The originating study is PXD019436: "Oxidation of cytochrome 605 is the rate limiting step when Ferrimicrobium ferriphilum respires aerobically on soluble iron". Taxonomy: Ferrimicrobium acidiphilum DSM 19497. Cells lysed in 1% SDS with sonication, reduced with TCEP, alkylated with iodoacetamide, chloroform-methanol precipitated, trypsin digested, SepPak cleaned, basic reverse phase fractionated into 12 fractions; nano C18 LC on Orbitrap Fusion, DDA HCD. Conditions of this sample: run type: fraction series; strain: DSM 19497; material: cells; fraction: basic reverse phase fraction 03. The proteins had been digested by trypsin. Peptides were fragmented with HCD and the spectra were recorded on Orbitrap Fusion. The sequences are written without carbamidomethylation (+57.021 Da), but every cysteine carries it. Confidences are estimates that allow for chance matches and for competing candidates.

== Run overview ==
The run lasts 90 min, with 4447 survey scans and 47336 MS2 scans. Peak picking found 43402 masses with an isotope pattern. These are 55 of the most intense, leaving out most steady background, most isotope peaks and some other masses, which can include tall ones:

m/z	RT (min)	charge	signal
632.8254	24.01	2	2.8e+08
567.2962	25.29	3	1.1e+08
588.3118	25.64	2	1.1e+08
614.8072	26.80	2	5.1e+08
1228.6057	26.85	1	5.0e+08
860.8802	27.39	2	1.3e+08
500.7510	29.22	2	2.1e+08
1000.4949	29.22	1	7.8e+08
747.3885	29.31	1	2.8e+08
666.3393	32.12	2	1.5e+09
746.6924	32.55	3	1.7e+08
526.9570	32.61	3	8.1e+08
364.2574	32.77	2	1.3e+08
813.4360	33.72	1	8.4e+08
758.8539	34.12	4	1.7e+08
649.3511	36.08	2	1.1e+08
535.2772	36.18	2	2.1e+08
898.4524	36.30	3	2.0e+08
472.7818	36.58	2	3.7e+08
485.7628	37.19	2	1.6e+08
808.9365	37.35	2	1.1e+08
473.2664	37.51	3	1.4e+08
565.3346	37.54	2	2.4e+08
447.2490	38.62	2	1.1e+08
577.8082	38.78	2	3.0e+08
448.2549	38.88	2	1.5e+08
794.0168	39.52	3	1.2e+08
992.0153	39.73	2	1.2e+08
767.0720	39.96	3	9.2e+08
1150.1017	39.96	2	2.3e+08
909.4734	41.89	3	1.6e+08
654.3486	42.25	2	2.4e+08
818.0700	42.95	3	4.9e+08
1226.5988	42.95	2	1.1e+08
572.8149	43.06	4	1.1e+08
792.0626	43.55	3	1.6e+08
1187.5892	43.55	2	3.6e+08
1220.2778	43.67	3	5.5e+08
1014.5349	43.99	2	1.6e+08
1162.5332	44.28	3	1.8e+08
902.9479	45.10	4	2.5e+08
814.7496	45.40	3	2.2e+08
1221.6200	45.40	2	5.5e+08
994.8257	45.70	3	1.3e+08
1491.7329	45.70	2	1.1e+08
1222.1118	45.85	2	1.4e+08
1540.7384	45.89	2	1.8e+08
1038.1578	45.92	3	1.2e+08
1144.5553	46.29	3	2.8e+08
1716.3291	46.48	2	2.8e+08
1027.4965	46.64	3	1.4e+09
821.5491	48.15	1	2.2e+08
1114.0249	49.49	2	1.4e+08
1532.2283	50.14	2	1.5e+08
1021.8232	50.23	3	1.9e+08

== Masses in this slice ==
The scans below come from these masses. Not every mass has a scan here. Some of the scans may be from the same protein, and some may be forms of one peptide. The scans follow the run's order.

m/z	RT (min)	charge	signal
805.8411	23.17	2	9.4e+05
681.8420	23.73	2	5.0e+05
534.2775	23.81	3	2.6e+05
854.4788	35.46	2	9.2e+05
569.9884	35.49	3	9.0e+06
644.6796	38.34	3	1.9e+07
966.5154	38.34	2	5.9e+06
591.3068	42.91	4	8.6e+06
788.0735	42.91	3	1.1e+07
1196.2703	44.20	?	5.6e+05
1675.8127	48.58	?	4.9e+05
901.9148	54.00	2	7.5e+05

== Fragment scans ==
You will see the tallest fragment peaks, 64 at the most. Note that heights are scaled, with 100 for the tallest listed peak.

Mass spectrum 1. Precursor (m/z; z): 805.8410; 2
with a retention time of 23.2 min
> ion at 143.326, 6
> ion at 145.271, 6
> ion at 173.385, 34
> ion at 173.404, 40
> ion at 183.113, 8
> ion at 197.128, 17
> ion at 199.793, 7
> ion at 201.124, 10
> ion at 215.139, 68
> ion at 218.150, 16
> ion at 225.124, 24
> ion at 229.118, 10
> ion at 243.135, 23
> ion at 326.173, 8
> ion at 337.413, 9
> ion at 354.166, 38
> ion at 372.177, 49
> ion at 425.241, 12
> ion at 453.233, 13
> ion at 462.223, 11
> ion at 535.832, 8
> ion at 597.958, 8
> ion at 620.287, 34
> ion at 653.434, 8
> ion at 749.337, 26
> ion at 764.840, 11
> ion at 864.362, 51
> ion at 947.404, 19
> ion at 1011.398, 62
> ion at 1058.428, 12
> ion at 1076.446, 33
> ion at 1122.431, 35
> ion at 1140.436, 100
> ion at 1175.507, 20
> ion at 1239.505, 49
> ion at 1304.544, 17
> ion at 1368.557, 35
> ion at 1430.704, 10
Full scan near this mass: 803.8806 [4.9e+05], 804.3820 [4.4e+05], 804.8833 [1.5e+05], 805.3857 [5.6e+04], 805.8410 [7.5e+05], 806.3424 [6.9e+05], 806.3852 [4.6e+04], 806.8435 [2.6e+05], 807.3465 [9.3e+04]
Ions assigned: nothing assigned
Candidates: unidentified

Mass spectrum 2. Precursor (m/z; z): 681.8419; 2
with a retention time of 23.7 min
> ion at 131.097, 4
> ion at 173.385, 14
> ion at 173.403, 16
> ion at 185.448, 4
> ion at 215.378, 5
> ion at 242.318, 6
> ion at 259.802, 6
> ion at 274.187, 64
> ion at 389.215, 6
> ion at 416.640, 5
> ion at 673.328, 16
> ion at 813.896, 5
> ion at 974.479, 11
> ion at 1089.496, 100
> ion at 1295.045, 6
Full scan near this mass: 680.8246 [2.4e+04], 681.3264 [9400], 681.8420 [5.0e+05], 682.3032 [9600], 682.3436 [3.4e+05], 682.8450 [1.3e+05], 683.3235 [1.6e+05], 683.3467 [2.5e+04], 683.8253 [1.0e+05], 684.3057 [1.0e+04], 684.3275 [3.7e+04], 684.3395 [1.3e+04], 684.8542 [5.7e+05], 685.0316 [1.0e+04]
Ions assigned:
274.187  y2 +VR
389.215  y3 +D
974.479  b8
1089.496  b9 +D
673.328  precursor-NH3++
Candidates: {"RFIQENADDVR": "60%"}

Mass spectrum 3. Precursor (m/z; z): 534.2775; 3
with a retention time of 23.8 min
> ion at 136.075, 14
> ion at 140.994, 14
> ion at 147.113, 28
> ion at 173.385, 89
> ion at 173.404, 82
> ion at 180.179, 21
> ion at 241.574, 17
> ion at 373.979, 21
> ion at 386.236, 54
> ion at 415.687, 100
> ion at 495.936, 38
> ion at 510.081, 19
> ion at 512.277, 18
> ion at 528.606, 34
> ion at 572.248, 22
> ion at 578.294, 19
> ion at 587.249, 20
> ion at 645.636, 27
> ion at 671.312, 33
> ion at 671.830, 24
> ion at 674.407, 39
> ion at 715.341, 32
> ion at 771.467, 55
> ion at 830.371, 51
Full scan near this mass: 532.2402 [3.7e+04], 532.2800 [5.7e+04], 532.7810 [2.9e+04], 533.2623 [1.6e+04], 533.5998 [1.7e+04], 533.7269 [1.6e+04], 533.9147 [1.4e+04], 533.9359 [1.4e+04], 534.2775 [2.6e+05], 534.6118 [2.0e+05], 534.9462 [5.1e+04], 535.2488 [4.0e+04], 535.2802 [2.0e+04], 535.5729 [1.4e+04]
Ions assigned:
147.113  y1 +K
674.407  y6
771.467  y7 +P
386.236  y7++
495.936  y13+++
587.249  b5
715.341  b6 +K
830.371  b7 +D
415.687  b7++
572.248  b10++ +PTD
671.312  b12++ +VV
528.606  precursor-NH3+++
512.277  int. PTDVV
Candidates: {"DEREGKDPTDVVLK": "99%"}

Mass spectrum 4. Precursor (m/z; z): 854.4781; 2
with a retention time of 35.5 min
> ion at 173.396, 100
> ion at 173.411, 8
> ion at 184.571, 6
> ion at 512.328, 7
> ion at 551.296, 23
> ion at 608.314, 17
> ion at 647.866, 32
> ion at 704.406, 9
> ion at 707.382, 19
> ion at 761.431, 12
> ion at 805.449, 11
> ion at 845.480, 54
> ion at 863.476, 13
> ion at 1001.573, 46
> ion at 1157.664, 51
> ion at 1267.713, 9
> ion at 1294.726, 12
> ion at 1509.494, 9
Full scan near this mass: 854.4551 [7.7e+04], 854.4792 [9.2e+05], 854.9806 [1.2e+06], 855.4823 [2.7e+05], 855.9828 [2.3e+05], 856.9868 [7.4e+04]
Ions assigned:
845.480  y8
1001.573  y10 +GV
1157.664  y12 +GV
1294.726  y13 +H
647.866  y13++
704.406  y14++ +L
761.431  y16++ +GG
551.296  b6
608.314  b7 +G
707.382  b8 +V
863.476  b10 +GV
Candidates: {"VSGGLHGVGVSVVNALSR": "90%"}

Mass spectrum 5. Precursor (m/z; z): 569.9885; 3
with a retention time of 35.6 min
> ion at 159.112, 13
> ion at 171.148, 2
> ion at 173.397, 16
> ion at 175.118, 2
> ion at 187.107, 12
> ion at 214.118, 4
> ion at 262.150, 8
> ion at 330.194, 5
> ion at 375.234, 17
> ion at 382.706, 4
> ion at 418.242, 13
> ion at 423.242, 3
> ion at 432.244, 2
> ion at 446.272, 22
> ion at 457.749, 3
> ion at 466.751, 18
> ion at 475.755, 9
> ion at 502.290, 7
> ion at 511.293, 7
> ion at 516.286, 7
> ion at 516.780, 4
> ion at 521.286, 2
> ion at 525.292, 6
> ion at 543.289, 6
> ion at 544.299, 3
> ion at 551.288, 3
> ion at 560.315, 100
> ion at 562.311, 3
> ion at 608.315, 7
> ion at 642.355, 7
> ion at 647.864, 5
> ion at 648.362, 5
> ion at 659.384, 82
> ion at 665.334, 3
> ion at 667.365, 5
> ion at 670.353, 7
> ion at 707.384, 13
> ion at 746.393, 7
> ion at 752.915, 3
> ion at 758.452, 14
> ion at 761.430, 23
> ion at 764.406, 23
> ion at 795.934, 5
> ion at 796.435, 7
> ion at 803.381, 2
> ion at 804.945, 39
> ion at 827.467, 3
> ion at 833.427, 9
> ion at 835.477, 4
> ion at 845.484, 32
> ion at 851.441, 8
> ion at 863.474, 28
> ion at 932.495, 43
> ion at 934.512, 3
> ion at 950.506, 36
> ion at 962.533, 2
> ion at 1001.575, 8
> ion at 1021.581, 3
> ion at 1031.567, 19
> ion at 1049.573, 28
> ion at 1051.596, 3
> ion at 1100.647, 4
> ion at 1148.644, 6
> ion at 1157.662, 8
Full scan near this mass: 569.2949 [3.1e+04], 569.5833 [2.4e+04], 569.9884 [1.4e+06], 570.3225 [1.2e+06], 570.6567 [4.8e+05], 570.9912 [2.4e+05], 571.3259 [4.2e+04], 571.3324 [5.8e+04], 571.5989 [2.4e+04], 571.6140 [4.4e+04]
The same neutral mass as scan 4, in a different charge state and at about the same time. Recurring here: scan 4's b7, b8, b10, y8, y10, y12, y13++ and y16++.
Ions assigned:
175.118  y1 +R
262.150  y2 +S
375.234  y3 +L
446.272  y4 +A
560.315  y5 +N
659.384  y6 +V
330.194  y6++
758.452  y7 +V
845.484  y8 +S
423.242  y8++
1001.575  y10 +GV
1100.647  y11 +V
1157.662  y12 +G
647.864  y13++ +H
761.430  y16++ +GGL
804.945  y17++ +S
187.107  b2 +VS
551.288  b6
608.315  b7 +G
707.384  b8 +V
764.406  b9 +G
382.706  b9++
863.474  b10 +V
432.244  b10++
950.506  b11 +S
475.755  b11++
1049.573  b12 +V
525.292  b12++
1148.644  b13 +V
667.365  b15++ +NA
543.289  y5-NH3
642.355  y6-NH3
827.467  y8-H2O
752.915  y16-NH3++
795.934  y17-H2O++
796.435  y17-NH3++
746.393  b9-H2O
932.495  b11-H2O
466.751  b11-H2O++
1031.567  b12-H2O
516.286  b12-H2O++
159.112  a2
835.477  a10
1021.581  a12
214.118  int. VN
648.362  y13++ isotope
Candidates: {"VSGGLHGVGVSVVNALSR": "99%"}

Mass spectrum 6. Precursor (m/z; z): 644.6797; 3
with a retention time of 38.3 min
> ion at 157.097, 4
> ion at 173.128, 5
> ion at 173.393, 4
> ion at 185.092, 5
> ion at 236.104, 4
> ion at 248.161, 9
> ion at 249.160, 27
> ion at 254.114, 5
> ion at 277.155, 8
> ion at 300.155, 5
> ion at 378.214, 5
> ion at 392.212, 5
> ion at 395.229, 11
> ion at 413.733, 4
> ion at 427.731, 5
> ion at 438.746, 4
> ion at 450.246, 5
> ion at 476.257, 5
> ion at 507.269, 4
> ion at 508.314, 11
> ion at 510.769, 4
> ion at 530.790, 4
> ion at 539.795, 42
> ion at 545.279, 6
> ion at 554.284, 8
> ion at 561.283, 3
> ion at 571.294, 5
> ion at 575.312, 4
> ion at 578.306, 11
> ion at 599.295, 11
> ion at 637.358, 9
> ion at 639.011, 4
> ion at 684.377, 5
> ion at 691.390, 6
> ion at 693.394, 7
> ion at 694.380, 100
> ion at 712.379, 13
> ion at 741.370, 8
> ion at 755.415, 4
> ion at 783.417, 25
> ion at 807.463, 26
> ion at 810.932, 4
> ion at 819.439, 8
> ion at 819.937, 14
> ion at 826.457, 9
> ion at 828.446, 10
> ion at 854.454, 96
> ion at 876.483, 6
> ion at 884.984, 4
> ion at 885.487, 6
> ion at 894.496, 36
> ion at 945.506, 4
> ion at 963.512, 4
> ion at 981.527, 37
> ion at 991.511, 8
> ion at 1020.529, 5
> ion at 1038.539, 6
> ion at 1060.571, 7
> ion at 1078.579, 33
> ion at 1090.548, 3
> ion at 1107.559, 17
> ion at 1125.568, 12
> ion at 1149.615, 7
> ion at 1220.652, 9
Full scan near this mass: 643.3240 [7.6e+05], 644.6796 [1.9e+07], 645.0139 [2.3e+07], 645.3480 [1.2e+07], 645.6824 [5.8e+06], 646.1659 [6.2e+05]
Ions assigned:
248.161  y2 +TK
395.229  y3 +F
508.314  y4 +L
637.358  y5 +Q(deam)
694.380  y6 +G
807.463  y7 +L
894.496  y8 +S
981.527  y9 +S
1078.579  y10 +P
539.795  y10++
1149.615  y11 +A
575.312  y11++
1220.652  y12 +A
828.446  y16++
884.984  y17++ +L
277.155  b2 +YL
599.295  b5 +QGH
712.379  b6 +I
783.417  b7 +A
392.212  b7++
854.454  b8 +A
427.731  b8++
476.257  b9++ +P
1038.539  b10 +S
1125.568  b11 +S
876.483  y8-H2O
438.746  y8-H2O++
963.512  y9-H2O
1060.571  y10-H2O
530.790  y10-H2O++
755.415  y15-H2O++
819.439  y16-H2O++
819.937  y16-NH3++
1020.529  b10-H2O
510.769  b10-H2O++
1107.559  b11-H2O
554.284  b11-H2O++
249.160  a2
826.457  a8
639.011  precursor-NH3+++
157.097  int. PS-CO
185.092  int. PS
300.155  int. LGQ(deam)
885.487  y17++ isotope
Candidates: {"YLQGHIAAPSSLGQ(deam)LFTK": "99%"}

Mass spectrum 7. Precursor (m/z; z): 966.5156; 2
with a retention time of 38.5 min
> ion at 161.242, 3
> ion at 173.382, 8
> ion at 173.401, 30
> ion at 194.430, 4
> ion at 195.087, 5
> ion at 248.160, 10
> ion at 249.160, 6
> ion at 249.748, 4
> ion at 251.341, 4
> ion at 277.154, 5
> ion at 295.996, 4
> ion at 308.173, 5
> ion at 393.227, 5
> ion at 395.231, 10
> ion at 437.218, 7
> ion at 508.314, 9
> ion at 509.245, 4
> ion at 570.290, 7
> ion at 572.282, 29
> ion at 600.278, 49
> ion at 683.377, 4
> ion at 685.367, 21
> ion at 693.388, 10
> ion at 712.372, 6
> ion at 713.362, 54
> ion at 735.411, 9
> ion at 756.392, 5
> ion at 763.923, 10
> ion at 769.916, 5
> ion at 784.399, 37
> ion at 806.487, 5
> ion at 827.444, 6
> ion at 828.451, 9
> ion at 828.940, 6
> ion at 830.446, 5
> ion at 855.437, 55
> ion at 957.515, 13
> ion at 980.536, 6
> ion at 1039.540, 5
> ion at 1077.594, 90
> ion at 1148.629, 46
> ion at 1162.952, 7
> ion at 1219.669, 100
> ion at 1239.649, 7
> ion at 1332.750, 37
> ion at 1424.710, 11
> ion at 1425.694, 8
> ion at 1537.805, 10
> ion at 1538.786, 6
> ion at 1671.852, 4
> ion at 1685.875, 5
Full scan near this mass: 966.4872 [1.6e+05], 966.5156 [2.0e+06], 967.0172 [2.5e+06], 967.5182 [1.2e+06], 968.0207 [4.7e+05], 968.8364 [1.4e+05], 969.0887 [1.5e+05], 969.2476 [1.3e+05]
The same neutral mass as scan 6, in a different charge state and at about the same time. A modification may sit on another residue here, which would move the fragments between the two sites. Shared peaks include scan 6's b2, y2, y3, y4 and y16++.
Ions assigned:
248.160  y2 +TK
395.231  y3 +F
508.314  y4 +L
693.388  y6 +GQ
806.487  y7 +L
980.536  y9 +SS
1077.594  y10 +P
1148.629  y11 +A
1219.669  y12 +A
1332.750  y13 +I
735.411  y14++ +H
763.923  y15++ +G
828.451  y16++ +Q(deam)
277.154  b2 +YL
600.278  b5 +Q(deam)GH
713.362  b6 +I
784.399  b7 +A
855.437  b8 +A
1239.649  b12
1424.710  b14 +GQ
1537.805  b15 +L
249.160  a2
572.282  a5
685.367  a6
827.444  a8
957.515  precursor-H2O++
195.087  int. GH
308.173  int. GHI
393.227  int. HIAA
437.218  int. LQ(deam)GH
570.290  int. PSSLGQ
Candidates: {"YLQ(deam)GHIAAPSSLGQLFTK": "99%"}

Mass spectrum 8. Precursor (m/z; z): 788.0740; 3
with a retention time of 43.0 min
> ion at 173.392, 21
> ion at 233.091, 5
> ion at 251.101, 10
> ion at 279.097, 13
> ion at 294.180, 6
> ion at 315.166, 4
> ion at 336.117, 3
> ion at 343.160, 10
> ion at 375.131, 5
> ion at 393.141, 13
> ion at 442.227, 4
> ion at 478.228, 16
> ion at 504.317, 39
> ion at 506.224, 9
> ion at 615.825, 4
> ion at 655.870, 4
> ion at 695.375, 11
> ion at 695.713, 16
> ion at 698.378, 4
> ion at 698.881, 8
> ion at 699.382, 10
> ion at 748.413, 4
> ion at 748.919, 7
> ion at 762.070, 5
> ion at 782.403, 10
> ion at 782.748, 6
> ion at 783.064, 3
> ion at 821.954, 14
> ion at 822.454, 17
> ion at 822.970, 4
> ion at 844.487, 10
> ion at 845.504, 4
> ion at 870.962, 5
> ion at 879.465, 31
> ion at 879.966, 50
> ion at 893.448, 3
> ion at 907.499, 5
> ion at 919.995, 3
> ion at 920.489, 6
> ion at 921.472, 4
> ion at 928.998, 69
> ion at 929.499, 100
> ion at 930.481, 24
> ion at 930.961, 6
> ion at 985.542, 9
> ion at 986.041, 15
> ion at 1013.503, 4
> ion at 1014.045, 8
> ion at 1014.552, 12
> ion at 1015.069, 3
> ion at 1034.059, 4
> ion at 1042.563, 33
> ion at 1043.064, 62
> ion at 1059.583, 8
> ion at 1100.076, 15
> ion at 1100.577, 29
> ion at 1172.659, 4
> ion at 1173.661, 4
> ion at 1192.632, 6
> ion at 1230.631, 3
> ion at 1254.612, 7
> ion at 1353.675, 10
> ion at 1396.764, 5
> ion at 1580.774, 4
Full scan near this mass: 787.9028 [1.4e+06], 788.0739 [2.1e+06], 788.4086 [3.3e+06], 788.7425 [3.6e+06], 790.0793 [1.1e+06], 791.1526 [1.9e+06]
Ions assigned:
294.180  y2 +FK
504.317  y4 +PL
844.487  y7 +PKD
1059.583  y9 +NT
1172.659  y10 +L
1396.764  y12 +SH
698.881  y12++
748.413  y13++ +V
821.954  y14++ +F
879.465  y15++ +D
928.998  y16++ +V
985.542  y17++ +I
1014.045  y18++ +G
1042.563  y19++ +G
695.375  y19+++
1100.076  y20++ +D
279.097  b2 +YD
336.117  b3 +G
393.141  b4 +G
506.224  b5 +I
870.962  y15-NH3++
919.995  y16-H2O++
920.489  y16-NH3++
1034.059  y19-NH3++
375.131  b4-H2O
251.101  a2
478.228  a5
782.403  precursor-NH3+++
343.160  int. DGGI
442.227  int. TPKD
695.713  y19+++ isotope
699.382  y12++ isotope
748.919  y13++ isotope
822.454  y14++ isotope
879.966  y15++ isotope
929.499  y16++ isotope
986.041  y17++ isotope
1014.552  y18++ isotope
1043.064  y19++ isotope
1100.577  y20++ isotope
1173.661  y10 isotope
Candidates: {"YDGGIVDFVSHLNTPKDPLFK": "99%"}

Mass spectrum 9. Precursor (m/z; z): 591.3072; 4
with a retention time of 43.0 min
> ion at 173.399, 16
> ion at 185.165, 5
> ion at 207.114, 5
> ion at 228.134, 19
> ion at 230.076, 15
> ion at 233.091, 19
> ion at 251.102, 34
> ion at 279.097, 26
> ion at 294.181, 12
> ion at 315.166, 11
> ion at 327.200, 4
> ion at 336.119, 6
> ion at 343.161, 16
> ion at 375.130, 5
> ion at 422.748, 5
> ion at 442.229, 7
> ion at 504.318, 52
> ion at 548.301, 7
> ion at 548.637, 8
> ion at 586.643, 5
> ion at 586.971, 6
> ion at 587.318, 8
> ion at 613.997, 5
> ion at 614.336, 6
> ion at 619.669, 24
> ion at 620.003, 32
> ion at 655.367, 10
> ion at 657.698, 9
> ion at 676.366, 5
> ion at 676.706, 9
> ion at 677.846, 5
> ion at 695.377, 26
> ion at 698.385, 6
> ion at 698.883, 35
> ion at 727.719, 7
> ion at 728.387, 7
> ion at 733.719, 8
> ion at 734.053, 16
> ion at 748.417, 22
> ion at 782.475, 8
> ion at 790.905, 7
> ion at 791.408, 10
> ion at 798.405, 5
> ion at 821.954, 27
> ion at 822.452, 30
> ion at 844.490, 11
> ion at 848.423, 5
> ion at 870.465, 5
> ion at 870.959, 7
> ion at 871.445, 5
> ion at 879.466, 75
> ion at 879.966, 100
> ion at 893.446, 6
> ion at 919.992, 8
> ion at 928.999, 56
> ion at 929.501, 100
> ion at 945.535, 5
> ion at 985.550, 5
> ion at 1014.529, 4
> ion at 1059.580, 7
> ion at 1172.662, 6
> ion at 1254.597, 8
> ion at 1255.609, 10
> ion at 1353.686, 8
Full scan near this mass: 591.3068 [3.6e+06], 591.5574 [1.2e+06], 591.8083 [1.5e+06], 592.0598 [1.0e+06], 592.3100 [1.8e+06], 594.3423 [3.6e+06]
Same neutral mass as scan 8, in a different charge state and at about the same time. The peaks in common include that scan's y10, y12++, y13++, y14++, y15++, y16++, y17++ and y19+++.
Ions assigned:
294.181  y2 +FK
504.318  y4 +PL
844.490  y7 +PKD
422.748  y7++
945.535  y8 +T
1059.580  y9 +N
1172.662  y10 +L
655.367  y11++ +H
698.883  y12++ +S
748.417  y13++ +V
821.954  y14++ +F
548.301  y14+++
879.466  y15++ +D
586.643  y15+++
928.999  y16++ +V
619.669  y16+++
985.550  y17++ +I
676.366  y18+++ +G
695.377  y19+++ +G
733.719  y20+++ +D
279.097  b2 +YD
336.119  b3 +G
870.465  y15-H2O++
870.959  y15-NH3++
919.992  y16-H2O++
375.130  b4-H2O
251.102  a2
228.134  int. LN
230.076  int. DGG
327.200  int. TPK
343.161  int. DGGI
442.229  int. TPKD
698.385  int. PKDPLF
548.637  y14+++ isotope
620.003  y16+++ isotope
676.706  y18+++ isotope
734.053  y20+++ isotope
822.452  y14++ isotope
879.966  y15++ isotope
929.501  y16++ isotope
Candidates: {"YDGGIVDFVSHLNTPKDPLFK": "99%"}

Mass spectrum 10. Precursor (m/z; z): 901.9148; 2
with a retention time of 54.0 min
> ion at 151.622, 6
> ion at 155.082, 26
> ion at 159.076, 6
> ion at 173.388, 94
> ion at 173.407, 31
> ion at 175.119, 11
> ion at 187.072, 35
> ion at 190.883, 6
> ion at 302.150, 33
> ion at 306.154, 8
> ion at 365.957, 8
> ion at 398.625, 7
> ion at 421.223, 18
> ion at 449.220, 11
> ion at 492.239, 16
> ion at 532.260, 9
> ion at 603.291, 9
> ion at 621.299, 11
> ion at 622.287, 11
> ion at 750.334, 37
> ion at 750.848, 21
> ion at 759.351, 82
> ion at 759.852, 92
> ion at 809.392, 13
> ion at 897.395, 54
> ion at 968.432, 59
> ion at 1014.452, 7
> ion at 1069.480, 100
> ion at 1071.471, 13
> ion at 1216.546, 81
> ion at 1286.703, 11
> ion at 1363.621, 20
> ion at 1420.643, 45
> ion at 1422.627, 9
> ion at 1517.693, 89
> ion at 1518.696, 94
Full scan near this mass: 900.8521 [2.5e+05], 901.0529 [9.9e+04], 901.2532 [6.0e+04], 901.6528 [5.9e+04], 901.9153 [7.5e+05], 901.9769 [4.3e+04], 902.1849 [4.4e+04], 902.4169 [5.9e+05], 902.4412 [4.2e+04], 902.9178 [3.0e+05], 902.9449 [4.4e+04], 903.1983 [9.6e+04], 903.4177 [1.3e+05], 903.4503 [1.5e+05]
Ions assigned:
175.119  y1 +R
492.239  y3 +WM
750.334  y5 +EE
897.395  y6 +F
968.432  y7 +A
1069.480  y8 +T
1216.546  y9 +F
1363.621  y10 +F
1420.643  y11 +G
1517.693  y12 +P
759.351  y12++
187.072  b2 +GE
159.076  a2
155.082  int. PG
302.150  int. PGF
449.220  int. PGFF
759.852  y12++ isotope
1518.696  y12 isotope
Candidates: {"GEVPGFFTAFEEWMR": "99%"}

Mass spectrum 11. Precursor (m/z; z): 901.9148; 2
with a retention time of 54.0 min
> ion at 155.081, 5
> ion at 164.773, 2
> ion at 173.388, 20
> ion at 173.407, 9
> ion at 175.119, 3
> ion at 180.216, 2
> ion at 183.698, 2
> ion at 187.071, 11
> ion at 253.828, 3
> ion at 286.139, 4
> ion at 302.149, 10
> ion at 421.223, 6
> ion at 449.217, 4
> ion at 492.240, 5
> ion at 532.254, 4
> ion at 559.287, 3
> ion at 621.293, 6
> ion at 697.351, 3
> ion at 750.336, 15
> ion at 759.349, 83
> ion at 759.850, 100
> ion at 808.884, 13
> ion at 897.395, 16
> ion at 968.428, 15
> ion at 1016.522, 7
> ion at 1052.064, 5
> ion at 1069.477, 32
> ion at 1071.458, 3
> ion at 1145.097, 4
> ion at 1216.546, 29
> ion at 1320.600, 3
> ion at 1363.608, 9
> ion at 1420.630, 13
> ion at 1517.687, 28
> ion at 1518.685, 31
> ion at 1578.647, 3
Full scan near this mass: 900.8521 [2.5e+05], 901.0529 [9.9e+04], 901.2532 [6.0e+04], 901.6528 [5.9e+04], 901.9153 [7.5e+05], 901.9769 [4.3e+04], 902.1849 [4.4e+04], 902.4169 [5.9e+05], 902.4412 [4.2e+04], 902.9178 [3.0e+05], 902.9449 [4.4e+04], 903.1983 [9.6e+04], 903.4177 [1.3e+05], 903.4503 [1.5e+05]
Same precursor as scan 10 and at about the same time. The peaks in common include that scan's y6, y7, y8, y9, y10, y11, y12 and y12++.
Ions assigned:
175.119  y1 +R
492.240  y3 +WM
621.293  y4 +E
750.336  y5 +E
897.395  y6 +F
968.428  y7 +A
1069.477  y8 +T
1216.546  y9 +F
1363.608  y10 +F
1420.630  y11 +G
1517.687  y12 +P
759.349  y12++
808.884  y13++ +V
187.071  b2 +GE
286.139  b3 +V
155.081  int. PG
302.149  int. PGF
449.217  int. PGFF
759.850  y12++ isotope
1518.685  y12 isotope
Candidates: {"GEVPGFFTAFEEWMR": "99%"}

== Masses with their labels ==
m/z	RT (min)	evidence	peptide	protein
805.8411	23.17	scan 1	unassigned	-
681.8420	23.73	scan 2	RFIQENADDVR (uncertain)	gyrBR, if the peptide is right
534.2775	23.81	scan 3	DEREGKDPTDVVLK	gyrBR
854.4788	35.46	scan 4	VSGGLHGVGVSVVNALSR	gyrBR
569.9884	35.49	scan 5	VSGGLHGVGVSVVNALSR	gyrBR
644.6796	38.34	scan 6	YLQGHIAAPSSLGQ(deam)LFTK	pbpA
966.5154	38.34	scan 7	YLQ(deam)GHIAAPSSLGQLFTK	pbpA
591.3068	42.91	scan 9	YDGGIVDFVSHLNTPKDPLFK	gyrBR
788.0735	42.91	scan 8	YDGGIVDFVSHLNTPKDPLFK	gyrBR
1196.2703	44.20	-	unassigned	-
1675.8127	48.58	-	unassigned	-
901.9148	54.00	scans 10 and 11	GEVPGFFTAFEEWMR	lldD

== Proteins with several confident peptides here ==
- Scans 3, 4, 5, 8 and 9: 3 peptides of DNA topoisomerase (ATP-hydrolyzing) (gyrBR, A0A0D8FW09). These scans cover residues 115-132 and 213-247 of its 642 residues. Scan 2 may belong here too.